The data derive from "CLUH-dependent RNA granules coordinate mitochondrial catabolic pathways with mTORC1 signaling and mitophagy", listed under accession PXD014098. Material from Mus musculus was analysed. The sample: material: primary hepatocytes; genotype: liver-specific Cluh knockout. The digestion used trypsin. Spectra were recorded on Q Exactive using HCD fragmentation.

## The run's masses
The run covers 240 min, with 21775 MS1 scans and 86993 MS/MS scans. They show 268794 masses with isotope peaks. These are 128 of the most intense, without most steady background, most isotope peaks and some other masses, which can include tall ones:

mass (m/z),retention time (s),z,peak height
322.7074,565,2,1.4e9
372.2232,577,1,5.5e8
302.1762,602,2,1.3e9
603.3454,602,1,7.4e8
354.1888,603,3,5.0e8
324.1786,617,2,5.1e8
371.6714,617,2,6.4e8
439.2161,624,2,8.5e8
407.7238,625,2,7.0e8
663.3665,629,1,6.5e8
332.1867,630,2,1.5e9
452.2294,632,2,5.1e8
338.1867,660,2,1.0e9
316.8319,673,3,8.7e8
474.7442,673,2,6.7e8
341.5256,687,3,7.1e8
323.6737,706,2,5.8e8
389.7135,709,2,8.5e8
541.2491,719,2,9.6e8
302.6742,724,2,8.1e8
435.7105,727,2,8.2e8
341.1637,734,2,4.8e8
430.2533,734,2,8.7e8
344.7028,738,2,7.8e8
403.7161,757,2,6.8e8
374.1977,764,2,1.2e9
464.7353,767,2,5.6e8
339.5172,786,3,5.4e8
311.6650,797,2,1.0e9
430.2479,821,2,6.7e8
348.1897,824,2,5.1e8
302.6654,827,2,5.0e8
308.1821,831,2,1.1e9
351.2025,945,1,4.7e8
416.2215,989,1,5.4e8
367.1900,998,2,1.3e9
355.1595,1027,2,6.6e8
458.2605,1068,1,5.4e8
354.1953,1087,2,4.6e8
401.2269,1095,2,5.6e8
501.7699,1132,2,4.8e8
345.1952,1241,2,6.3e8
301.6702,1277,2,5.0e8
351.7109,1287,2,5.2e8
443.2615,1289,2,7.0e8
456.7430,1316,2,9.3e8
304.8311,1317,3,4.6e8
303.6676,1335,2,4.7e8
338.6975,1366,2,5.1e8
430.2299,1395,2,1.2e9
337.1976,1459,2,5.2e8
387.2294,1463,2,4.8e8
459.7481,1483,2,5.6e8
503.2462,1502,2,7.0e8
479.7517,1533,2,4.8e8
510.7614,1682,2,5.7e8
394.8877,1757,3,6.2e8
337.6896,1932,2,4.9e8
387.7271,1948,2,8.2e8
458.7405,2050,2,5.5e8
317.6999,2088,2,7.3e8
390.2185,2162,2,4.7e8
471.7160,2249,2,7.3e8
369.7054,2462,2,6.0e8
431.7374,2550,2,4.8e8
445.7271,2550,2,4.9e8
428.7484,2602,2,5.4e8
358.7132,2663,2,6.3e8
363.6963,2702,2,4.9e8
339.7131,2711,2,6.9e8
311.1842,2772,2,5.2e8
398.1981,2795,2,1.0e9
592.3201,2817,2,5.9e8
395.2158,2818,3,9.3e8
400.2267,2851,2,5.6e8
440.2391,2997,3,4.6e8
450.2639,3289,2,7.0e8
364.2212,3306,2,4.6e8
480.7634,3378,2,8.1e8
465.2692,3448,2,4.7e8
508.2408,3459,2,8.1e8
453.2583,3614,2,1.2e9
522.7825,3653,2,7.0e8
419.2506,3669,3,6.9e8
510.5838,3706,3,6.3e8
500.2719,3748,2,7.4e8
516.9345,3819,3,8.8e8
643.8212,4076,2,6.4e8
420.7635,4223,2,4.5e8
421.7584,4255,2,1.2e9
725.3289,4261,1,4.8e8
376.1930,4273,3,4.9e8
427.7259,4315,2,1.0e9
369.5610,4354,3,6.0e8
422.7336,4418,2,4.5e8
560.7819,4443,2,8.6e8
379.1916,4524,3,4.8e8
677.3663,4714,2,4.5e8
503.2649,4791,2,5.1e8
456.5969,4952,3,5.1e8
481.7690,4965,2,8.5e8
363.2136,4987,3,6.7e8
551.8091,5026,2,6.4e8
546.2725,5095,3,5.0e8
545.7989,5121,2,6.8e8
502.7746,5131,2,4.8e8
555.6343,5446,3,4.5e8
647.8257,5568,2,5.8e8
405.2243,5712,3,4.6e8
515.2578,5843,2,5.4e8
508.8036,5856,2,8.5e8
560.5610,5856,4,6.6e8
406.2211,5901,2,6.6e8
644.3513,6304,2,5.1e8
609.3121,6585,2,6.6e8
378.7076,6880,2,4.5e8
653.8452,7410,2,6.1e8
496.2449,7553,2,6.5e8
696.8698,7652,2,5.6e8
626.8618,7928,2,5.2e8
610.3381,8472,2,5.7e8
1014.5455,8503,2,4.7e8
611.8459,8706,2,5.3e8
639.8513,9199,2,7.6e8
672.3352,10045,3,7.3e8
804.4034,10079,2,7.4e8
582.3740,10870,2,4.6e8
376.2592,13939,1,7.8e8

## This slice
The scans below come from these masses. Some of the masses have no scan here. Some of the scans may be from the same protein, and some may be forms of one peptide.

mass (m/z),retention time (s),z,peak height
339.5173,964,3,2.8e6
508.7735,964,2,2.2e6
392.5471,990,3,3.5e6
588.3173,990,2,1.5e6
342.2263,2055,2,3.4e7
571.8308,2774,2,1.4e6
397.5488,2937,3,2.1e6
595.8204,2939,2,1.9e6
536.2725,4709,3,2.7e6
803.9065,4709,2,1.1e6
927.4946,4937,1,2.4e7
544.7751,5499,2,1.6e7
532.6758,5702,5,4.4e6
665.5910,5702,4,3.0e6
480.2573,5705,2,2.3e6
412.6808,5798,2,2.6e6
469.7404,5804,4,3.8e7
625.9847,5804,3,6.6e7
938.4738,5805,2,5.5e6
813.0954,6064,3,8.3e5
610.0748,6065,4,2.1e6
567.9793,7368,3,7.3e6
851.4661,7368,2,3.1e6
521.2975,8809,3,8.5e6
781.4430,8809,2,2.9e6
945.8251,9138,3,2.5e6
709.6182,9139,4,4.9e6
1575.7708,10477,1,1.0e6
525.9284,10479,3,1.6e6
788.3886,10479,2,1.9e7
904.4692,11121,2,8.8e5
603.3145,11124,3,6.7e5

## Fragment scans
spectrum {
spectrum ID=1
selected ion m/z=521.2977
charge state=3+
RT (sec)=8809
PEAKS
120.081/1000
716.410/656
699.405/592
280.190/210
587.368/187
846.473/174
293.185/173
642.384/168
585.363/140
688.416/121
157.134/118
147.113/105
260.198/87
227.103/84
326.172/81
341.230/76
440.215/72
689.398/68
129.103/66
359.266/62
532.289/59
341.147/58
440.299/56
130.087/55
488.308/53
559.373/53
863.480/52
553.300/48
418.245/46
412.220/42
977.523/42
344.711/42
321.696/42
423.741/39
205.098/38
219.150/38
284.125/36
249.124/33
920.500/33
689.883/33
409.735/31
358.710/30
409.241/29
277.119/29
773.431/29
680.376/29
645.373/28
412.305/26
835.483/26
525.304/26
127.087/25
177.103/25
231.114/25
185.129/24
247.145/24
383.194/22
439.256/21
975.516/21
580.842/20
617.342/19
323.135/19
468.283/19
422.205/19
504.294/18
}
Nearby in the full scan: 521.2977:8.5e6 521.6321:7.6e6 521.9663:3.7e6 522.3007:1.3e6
Fragment assignments: imm(F) 120.081; y1-H2O 129.103; y1-NH3 130.087; y1 147.113; a2 157.134; int. FG-CO 177.103; b2 185.129; int. FG 205.098; int. VF-CO 219.150; int. PE 227.103; int. VF 247.145; int. FE-CO 249.124; y2 260.198; int. FE 277.119; int. GPE 284.125; y5++ 293.185; y6++ 321.696; int. PEV 326.172; int. GGPE 341.147; b3 341.230; b6++ 358.710; y3 359.266; int. GPEV 383.194; a4 412.305; y8++ 423.741; int. PEVL 439.256; b4 440.299; y4 488.308; int. RVFE 532.289; a5 559.373; y5 585.363; b5 587.368; y6 642.384; y12-H2O++ 680.376; a6 688.416; y7 699.405; b6 716.410; a7 835.483; y8 846.473; b7 863.480; b8 920.500; y9 975.516; b9 977.523
Best candidate: AIRVFEFGGPEVLK [secure, 99%]
From: Quinone oxidoreductase (Cryz, P47199)

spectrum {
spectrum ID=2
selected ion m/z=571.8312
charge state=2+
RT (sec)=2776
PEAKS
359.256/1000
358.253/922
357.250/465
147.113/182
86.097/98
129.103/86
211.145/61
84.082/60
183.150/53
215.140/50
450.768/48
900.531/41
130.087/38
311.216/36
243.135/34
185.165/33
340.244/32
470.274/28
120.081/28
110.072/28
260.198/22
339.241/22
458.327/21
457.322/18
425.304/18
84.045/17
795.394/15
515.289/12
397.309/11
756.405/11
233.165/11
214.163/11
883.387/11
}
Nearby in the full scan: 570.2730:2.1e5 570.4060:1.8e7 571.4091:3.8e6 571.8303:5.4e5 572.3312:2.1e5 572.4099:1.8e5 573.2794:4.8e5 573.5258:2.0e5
Fragment assignments: nothing assigned
Best candidate: not identified

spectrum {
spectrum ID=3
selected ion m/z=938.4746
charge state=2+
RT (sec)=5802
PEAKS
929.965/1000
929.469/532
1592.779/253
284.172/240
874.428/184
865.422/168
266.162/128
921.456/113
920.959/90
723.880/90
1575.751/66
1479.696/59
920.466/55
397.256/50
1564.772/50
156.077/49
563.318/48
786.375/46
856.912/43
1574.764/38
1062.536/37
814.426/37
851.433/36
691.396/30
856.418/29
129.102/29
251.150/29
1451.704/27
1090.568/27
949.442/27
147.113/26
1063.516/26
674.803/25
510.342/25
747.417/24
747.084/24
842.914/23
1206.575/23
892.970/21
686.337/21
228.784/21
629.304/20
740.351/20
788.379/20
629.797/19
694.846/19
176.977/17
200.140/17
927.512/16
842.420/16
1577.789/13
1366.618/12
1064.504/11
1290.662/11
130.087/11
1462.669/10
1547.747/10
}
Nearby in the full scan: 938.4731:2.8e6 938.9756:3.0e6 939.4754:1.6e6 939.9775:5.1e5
Fragment assignments: y1-H2O 129.102; y1-NH3 130.087; y1 147.113; a2 200.140; int. LH 251.150; y2-H2O 266.162; y2 284.172; y3 397.256; y4 510.342; b12-H2O++ 674.803; y12++ 723.880; b13++ 740.351; b7 786.375; b14-NH3++ 788.379; y7 814.426; b15-H2O++ 856.418; b15-NH3++ 856.912; b15++ 865.422; y8 927.512; p-H2O++ 929.469; p-NH3++ 929.965; b8 949.442; b9 1062.536; y9 1090.568; b11 1206.575; y11 1290.662; b12 1366.618; a13 1451.704; b13-NH3 1462.669; b13 1479.696; b14-H2O 1574.764; b14-NH3 1575.751; b14 1592.779
Best candidate: QVSDRAEYLGSC[+57.0215]LLHK [secure, 99%]
From: Long-chain-fatty-acid--CoA ligase 5 (Acsl5, Q8JZR0)

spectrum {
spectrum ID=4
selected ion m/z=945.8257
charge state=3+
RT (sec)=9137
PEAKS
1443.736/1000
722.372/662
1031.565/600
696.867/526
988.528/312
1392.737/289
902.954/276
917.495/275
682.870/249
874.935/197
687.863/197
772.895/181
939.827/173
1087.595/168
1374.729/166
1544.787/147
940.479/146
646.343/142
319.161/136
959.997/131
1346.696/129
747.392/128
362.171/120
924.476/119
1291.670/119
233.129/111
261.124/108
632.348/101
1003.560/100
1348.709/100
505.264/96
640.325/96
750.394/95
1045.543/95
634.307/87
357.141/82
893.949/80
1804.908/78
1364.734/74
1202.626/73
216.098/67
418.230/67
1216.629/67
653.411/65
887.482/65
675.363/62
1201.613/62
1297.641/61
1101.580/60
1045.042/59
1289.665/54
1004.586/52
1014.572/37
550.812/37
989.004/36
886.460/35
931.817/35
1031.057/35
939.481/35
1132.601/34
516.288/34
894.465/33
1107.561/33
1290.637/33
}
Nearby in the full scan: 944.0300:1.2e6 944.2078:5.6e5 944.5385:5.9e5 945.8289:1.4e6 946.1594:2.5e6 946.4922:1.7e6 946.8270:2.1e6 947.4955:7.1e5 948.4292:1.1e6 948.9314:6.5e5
Fragment assignments: b3 216.098; int. PY-CO 233.129; int. PY 261.124; y3 319.161; int. PGSD 357.141; int. PYT 362.171; y4 418.230; y5 505.264; b10++ 516.288; y6 634.307; b12++ 646.343; b13-H2O++ 687.863; b13++ 696.867; y15++ 722.372; y7 747.392; b7 750.394; y16++ 772.895; b17++ 874.935; y18-H2O++ 893.949; y18++ 902.954; y9 917.495; b18++ 924.476; p-H2O+++ 939.827; b19++ 959.997; y10 988.528; b10 1031.565; b21++ 1045.042; b21++ isotope 1045.543; y11 1087.595; b22++ 1101.580; y12 1202.626; y13 1289.665; b12 1291.670; y14 1346.696; a13 1364.734; y27++ 1374.729; b13 1392.737; y15 1443.736; y16 1544.787; y18 1804.908
Best candidate: SGAYSRKPALPYTPGSDVAGIIESVGDK [secure, 99%]
From: Quinone oxidoreductase (Cryz, P47199)

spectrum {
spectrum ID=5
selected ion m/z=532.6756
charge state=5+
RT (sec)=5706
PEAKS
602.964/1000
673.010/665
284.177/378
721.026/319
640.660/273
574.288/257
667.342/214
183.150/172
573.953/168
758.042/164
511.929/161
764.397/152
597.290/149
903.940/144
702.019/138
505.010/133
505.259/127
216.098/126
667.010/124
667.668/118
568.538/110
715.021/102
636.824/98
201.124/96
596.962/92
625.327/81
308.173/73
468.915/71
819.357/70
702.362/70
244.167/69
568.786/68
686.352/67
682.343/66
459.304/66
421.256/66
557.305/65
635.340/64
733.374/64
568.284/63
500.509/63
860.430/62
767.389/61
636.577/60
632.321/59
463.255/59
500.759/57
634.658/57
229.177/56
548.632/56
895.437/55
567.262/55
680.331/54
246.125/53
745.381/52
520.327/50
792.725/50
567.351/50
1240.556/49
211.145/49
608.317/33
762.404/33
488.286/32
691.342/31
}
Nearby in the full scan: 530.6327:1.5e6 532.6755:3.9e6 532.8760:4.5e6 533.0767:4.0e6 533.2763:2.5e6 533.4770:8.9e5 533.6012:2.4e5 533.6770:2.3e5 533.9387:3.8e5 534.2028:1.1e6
Fragment assignments: int. PL-CO 183.150; int. LS 201.124; int. PL 211.145; int. SQ 216.098; y4++ 284.177; y11+++ 468.915; y12+++ 511.929; y4 567.351; y13+++ 573.953; y13+++ isotope 574.288; y14+++ 602.964; b7-H2O 625.327; y15+++ 640.660; y16+++ 673.010; y17+++ 702.019; y18+++ 721.026; y12++ 767.389; y20+++ 792.725; y13++ 860.430; y14-NH3++ 895.437; y14++ 903.940
Best candidate: GLLSQGSPLSWEETQRHADHVRR [probable, 90%]
From: Glutamate--cysteine ligase catalytic subunit (Gclc, P97494)

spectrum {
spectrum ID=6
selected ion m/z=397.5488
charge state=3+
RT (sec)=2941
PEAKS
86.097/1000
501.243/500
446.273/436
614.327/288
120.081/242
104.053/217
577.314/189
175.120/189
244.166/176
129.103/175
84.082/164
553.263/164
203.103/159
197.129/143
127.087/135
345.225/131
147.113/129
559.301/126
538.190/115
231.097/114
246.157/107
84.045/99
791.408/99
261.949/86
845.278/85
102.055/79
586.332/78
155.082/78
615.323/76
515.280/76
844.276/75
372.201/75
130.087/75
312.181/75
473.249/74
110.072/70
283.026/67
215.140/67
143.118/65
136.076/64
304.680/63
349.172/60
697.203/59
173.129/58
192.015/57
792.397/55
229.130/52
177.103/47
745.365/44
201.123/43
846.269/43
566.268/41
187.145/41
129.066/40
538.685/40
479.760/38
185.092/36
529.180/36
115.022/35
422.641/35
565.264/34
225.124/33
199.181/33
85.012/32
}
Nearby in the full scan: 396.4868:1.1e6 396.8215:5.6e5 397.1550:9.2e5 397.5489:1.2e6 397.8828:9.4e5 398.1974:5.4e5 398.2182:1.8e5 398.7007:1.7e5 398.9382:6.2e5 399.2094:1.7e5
Fragment assignments: imm(E-H2O) 84.045; imm(L/I) 86.097; imm(E) 102.055; imm(M) 104.053; int. TV-CO 173.129; y1 175.120; int. TV 201.123; y2-NH3 229.130; y2 246.157; y3 345.225; b4 372.201; y4 446.273; b9++ 473.249; b5 501.243; y5-H2O 559.301; y5 577.314; a6 586.332; b6 614.327; b7 745.365
Best candidate: RASGELMTVAR [secure, 99%]
From: Glutamate--cysteine ligase catalytic subunit (Gclc, P97494)

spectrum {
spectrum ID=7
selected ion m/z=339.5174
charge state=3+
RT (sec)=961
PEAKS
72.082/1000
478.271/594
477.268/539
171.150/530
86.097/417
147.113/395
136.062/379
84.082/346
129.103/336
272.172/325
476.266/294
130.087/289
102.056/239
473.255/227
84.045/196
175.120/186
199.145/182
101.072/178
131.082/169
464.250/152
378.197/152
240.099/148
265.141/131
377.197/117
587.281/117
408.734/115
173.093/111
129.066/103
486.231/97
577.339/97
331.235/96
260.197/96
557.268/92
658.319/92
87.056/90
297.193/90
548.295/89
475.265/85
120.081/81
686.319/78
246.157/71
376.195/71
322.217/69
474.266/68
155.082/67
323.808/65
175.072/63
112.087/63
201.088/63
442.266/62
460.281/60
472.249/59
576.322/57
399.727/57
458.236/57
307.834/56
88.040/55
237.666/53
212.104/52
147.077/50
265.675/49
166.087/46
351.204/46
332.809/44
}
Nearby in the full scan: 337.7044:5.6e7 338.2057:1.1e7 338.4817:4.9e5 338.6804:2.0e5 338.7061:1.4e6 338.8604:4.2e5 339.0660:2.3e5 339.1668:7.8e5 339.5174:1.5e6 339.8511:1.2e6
Fragment assignments: imm(E-H2O) 84.045; imm(K-NH3) 84.082; imm(L/I) 86.097; imm(E) 102.056; imm(R-NH3) 112.087; y1-H2O 129.103; y1-NH3 130.087; y1 147.113; a2 173.093; b2 201.088; y2 260.197; y3 331.235; y7-H2O++ 399.727; y7++ 408.734; y4-H2O 442.266; a4 458.236; y4 460.281; y8-H2O++ 464.250; y8++ 473.255; b4 486.231; b5 557.268; a6 658.319; b6 686.319
Best candidate: AEREAEALK [secure, 99%]
From: Probable ATP-dependent RNA helicase DDX23 (Ddx23, D3Z0M9)

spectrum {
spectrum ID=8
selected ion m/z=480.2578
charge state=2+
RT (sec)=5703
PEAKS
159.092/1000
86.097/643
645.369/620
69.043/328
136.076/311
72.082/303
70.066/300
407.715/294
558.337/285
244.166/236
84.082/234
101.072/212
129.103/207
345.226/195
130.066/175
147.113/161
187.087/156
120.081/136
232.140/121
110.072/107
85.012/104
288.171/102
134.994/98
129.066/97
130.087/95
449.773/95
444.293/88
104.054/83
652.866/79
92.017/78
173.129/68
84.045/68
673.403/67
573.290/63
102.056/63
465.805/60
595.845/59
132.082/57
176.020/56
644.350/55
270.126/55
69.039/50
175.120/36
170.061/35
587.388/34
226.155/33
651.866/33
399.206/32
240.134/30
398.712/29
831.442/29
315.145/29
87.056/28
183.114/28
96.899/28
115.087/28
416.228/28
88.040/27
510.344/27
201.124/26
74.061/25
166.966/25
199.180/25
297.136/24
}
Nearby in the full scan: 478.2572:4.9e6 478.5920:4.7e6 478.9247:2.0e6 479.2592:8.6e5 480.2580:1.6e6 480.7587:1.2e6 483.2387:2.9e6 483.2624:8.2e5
Fragment assignments: nothing assigned
Best candidate: not identified

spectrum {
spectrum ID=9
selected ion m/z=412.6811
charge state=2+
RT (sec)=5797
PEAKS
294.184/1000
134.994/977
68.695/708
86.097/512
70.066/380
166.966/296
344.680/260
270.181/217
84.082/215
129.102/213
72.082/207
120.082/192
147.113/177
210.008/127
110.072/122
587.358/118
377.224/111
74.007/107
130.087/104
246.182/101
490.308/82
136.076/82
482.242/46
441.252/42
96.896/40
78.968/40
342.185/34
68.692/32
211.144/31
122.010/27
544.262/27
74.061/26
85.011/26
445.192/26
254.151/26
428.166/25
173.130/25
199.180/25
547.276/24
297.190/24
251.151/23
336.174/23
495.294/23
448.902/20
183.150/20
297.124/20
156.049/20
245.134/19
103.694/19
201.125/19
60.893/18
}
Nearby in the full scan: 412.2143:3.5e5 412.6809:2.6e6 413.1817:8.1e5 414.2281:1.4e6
Fragment assignments: nothing assigned
Best candidate: unassigned

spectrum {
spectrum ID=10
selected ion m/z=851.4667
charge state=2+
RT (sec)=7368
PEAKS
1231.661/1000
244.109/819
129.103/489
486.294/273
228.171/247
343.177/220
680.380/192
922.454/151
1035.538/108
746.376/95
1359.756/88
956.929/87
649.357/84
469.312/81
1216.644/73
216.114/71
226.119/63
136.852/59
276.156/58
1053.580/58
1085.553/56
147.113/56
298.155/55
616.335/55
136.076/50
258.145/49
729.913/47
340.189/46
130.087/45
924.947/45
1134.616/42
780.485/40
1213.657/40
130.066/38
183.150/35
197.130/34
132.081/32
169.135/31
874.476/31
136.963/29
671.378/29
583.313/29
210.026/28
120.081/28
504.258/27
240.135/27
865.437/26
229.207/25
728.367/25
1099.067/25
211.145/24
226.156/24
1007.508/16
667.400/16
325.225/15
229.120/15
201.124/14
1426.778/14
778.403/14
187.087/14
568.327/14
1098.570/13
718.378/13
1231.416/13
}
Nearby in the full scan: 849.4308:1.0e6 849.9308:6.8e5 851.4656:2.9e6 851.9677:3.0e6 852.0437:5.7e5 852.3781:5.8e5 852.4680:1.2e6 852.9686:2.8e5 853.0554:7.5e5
Fragment assignments: y1-H2O 129.103; y1-NH3 130.087; imm(Y) 136.076; y1 147.113; int. PV-CO 169.135; int. PL-CO 183.150; int. PV 197.130; int. PL 211.145; a2 216.114; int. KP 226.156; int. VK 228.171; b2 244.109; y2-H2O 258.145; y2 276.156; int. VKP 325.225; int. PLE 340.189; b3 343.177; y4 486.294; b5 568.327; int. PVIGSE 583.313; y11++ 616.335; y5 649.357; b6 667.400; y12-H2O++ 671.378; y12++ 680.380; y13++ 729.913; y6 778.403; b7 780.485; y7 865.437; y8 922.454; y9 1035.538; b10 1053.580; y10 1134.616; y11-H2O 1213.657; b11 1216.644; y11 1231.661; y12 1359.756; b13 1426.778
Best candidate: GWVKPVIGSEYPLEK [secure, 99%]
From: Quinone oxidoreductase (Cryz, P47199)

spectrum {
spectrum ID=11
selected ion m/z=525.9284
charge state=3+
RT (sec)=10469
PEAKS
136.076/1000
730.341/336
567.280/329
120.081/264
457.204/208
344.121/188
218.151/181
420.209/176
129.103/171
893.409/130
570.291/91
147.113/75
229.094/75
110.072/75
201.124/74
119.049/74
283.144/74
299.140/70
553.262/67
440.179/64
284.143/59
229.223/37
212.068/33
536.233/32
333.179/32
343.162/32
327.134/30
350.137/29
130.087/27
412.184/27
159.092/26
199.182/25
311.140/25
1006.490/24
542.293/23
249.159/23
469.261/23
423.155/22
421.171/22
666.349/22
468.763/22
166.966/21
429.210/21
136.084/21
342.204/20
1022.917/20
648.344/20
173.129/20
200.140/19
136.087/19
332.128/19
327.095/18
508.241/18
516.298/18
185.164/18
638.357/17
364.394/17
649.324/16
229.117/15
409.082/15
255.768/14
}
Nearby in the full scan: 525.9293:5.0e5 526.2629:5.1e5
Fragment assignments: imm(F) 120.081; y1-H2O 129.103; y1-NH3 130.087; imm(Y) 136.076; y1 147.113; y2-H2O 200.140; y2-NH3 201.124; b2-NH3 212.068; y2 218.151; b2 229.094; int. DL 229.117; int. YF-CO 283.144; y5++ 284.143; int. YY-CO 299.140; int. YF 311.140; b3-NH3 327.095; int. YY 327.134; int. FSD-H2O 332.128; y3 333.179; int. DLI 342.204; int. NDL 343.162; b3 344.121; int. FSD 350.137; y4 420.209; int. FSDA 421.171; a4 429.210; b4-NH3 440.179; b4 457.204; a5 542.293; b5-NH3 553.262; y5 567.280; b5 570.291; b6-NH3 666.349; y6 730.341; y7 893.409; y8 1006.490
Best candidate: NNDLILYYFSDAK [secure, 99%]
From: Long-chain-fatty-acid--CoA ligase 5 (Acsl5, Q8JZR0)

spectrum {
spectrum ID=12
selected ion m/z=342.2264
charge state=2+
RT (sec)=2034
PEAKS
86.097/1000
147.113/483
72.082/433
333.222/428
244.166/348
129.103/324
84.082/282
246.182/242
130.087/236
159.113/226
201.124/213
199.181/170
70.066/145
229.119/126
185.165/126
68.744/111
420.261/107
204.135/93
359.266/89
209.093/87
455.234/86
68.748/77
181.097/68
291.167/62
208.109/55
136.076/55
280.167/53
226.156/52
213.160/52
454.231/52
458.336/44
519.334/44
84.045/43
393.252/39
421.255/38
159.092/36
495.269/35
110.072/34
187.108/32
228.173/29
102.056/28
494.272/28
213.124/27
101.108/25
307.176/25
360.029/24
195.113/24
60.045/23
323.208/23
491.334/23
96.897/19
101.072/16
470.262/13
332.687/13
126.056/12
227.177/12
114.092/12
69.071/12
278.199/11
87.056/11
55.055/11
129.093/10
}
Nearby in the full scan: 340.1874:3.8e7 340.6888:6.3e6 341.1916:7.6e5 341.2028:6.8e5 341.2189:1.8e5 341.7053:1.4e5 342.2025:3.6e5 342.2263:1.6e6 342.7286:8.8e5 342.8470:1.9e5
Fragment assignments: nothing assigned
Best candidate: unidentified

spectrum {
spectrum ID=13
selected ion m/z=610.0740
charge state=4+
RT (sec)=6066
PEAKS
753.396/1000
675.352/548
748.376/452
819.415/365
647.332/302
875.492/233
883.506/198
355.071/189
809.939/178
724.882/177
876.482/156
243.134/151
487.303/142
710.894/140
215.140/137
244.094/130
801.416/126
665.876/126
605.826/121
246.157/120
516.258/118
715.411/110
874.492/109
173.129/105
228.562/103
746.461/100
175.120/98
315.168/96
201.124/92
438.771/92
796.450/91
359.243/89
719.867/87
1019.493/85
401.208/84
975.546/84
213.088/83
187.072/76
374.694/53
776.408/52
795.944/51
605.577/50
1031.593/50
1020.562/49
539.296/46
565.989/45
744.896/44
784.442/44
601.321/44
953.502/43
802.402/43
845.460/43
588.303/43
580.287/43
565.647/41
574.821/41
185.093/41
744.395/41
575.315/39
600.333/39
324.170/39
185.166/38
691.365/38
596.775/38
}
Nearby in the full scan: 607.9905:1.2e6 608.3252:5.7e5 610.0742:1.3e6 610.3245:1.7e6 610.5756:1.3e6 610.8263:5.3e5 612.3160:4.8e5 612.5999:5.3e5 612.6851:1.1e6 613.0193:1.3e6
Fragment assignments: y1 175.120; int. GE 187.072; y2 246.157; y5++ 324.170; y3 359.243; y6++ 374.694; y7-H2O++ 401.208; y4 487.303; b11++ 539.296; b12++ 574.821; p-H2O++++ 605.577; p-NH3++++ 605.826; y5 647.332; b15++ 675.352; b16++ 724.882; b17-H2O++ 744.395; b17-H2O++ isotope 744.896; y6 748.376; b17++ 753.396; b8 784.442; y7-H2O 801.416; y7-NH3 802.402; b18++ 809.939; y7 819.415; b19++ 845.460; b9 883.506; b10 1020.562
Best candidate: ARAGESVLVHGASGGVGLATC[+57.0215]QIAR [secure, 99%]
From: Quinone oxidoreductase (Cryz, P47199)

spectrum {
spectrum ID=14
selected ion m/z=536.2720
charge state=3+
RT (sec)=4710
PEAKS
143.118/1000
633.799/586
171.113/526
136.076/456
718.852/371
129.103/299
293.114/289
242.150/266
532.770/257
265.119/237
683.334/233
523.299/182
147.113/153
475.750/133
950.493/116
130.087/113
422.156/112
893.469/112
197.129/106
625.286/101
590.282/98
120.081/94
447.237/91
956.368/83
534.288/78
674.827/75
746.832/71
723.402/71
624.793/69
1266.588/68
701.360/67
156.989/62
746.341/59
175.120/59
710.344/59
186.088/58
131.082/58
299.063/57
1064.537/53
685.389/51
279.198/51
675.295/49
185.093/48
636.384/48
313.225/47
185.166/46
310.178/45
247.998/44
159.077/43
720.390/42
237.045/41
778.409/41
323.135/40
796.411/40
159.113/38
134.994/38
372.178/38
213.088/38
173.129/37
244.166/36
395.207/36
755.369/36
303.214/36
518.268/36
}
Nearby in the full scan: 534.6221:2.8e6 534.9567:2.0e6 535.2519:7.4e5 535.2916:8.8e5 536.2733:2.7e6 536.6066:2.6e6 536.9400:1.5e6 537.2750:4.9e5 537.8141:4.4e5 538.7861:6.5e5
Fragment assignments: y1-H2O 129.103; y1-NH3 130.087; imm(Y) 136.076; a2 143.118; y1 147.113; b2 171.113; b3 242.150; y2 303.214; y7++ 447.237; y8++ 475.750; y4 523.299; y9++ 532.770; y10++ 590.282; y11-H2O++ 624.793; y11-NH3++ 625.286; y11++ 633.799; y5 636.384; y12-NH3++ 674.827; y12++ 683.334; y13-NH3++ 710.344; y13++ 718.852; y6 796.411; y7 893.469; y8 950.493; y9 1064.537; y11 1266.588
Best candidate: GLAVSDNGPC[+57.0215]LGYRK [secure, 99%]
From: Long-chain-fatty-acid--CoA ligase 5 (Acsl5, Q8JZR0)

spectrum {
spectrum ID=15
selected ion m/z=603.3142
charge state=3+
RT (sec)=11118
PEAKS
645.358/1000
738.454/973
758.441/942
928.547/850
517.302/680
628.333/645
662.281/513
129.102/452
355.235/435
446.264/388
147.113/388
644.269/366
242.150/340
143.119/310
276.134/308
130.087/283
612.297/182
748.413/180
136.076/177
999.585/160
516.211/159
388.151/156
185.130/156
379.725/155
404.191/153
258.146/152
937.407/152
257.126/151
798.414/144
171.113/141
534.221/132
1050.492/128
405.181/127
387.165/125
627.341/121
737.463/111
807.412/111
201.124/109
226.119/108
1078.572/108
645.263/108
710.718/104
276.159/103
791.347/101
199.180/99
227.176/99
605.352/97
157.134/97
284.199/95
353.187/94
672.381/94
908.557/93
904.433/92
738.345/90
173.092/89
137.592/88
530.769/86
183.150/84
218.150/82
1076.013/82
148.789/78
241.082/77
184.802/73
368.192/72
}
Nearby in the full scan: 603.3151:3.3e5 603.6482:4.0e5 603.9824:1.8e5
Fragment assignments: y1-H2O 129.102; y1-NH3 130.087; int. GL-CO 143.119; y1 147.113; int. GL 171.113; int. LL-CO 199.180; int. LL 227.176; b2-H2O 241.082; int. LQ 242.150; int. QQ 257.126; y2-H2O 258.146; int. FQ 276.134; y2 276.159; int. GLL 284.199; int. LLQ 355.235; y7++ 379.725; int. EFQ-H2O 387.165; b3-H2O 388.151; int. FQQ 404.191; int. EFQ 405.181; y4 446.264; b4-H2O 516.211; y5 517.302; b4 534.221; y6-NH3 628.333; b5-H2O 644.269; y6 645.358; b5 662.281; y7 758.441; y9 928.547; b8 937.407; y10 999.585; b9 1050.492
Best candidate: EEFQQFAGLLQAGIEK [secure, 99%]
From: Quinone oxidoreductase (Cryz, P47199)

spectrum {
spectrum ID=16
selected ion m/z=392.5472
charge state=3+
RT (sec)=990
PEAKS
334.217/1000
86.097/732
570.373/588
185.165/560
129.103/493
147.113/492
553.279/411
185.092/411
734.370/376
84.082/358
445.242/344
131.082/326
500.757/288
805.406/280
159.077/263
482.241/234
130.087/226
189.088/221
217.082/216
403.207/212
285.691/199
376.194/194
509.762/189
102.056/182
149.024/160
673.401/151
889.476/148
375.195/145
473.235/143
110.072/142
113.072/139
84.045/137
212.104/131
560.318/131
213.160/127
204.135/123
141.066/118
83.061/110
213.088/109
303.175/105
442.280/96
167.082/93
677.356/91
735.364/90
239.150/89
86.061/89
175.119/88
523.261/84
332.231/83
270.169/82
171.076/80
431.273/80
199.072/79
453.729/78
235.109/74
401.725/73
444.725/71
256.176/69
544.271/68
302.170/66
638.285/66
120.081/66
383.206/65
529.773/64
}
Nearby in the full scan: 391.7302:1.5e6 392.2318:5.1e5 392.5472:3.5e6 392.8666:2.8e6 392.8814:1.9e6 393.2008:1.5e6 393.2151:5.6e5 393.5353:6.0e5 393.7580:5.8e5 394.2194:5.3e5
Fragment assignments: imm(E-H2O) 84.045; imm(K-NH3) 84.082; imm(L/I) 86.097; imm(E) 102.056; y1-H2O 129.103; y1-NH3 130.087; y1 147.113; a2 185.165; b2 213.160; y3 332.231; y8++ 403.207; y9-H2O++ 444.725; y9++ 453.729; y10-H2O++ 473.235; y10++ 482.241; y11-H2O++ 529.773; y7 734.370; y8 805.406
Best candidate: VLGTAGSEEGKK [secure, 99%]
From: Quinone oxidoreductase (Cryz, P47199)
Further peaks fit a co-eluting peptide: ASESELERQK/3 at m/z 392.87, with b2 159.077; y3 431.273; y4 560.318; y5 673.401; y7 889.476

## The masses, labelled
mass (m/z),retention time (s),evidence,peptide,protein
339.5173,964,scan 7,AEREAEALK,Ddx23
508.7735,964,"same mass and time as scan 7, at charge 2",AEREAEALK,Ddx23
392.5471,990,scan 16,VLGTAGSEEGKK,Cryz
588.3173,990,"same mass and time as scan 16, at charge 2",VLGTAGSEEGKK,Cryz
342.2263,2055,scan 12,unassigned,-
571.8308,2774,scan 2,unassigned,-
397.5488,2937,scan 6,RASGELMTVAR,Gclc
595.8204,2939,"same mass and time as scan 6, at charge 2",RASGELMTVAR,Gclc
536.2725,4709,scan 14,GLAVSDNGPC[+57.0215]LGYRK,Acsl5
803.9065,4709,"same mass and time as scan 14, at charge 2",GLAVSDNGPC[+57.0215]LGYRK,Acsl5
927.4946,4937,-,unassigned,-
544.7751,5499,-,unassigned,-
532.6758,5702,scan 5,GLLSQGSPLSWEETQRHADHVRR,Gclc
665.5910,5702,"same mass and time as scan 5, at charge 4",GLLSQGSPLSWEETQRHADHVRR,Gclc
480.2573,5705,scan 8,unassigned,-
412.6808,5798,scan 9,unassigned,-
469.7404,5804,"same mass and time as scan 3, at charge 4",QVSDRAEYLGSC[+57.0215]LLHK,Acsl5
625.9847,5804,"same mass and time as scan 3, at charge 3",QVSDRAEYLGSC[+57.0215]LLHK,Acsl5
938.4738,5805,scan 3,QVSDRAEYLGSC[+57.0215]LLHK,Acsl5
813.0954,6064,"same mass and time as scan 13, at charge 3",ARAGESVLVHGASGGVGLATC[+57.0215]QIAR,Cryz
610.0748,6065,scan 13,ARAGESVLVHGASGGVGLATC[+57.0215]QIAR,Cryz
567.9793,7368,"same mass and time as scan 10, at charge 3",GWVKPVIGSEYPLEK,Cryz
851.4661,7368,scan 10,GWVKPVIGSEYPLEK,Cryz
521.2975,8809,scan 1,AIRVFEFGGPEVLK,Cryz
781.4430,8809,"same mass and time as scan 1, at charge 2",AIRVFEFGGPEVLK,Cryz
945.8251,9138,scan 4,SGAYSRKPALPYTPGSDVAGIIESVGDK,Cryz
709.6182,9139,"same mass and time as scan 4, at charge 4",SGAYSRKPALPYTPGSDVAGIIESVGDK,Cryz
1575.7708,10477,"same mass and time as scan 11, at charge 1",NNDLILYYFSDAK,Acsl5
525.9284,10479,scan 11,NNDLILYYFSDAK,Acsl5
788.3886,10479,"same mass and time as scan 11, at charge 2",NNDLILYYFSDAK,Acsl5
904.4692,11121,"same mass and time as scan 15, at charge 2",EEFQQFAGLLQAGIEK,Cryz
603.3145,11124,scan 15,EEFQQFAGLLQAGIEK,Cryz

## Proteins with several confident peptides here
- Scans 1, 4, 10, 13, 15 and 16: 6 peptides of Quinone oxidoreductase (Cryz, P47199). These scans cover residues 10-23, 56-83, 146-170, 176-187 and 279-309 of its 331 residues.
- Scans 3, 11 and 14: 3 peptides of Long-chain-fatty-acid--CoA ligase 5 (Acsl5, Q8JZR0). These scans cover residues 63-75, 84-98 and 110-125 of its 683 residues.
- Scans 5 and 6: 2 peptides of Glutamate--cysteine ligase catalytic subunit (Gclc, P97494). These scans cover residues 2-24 and 565-575 of its 637 residues.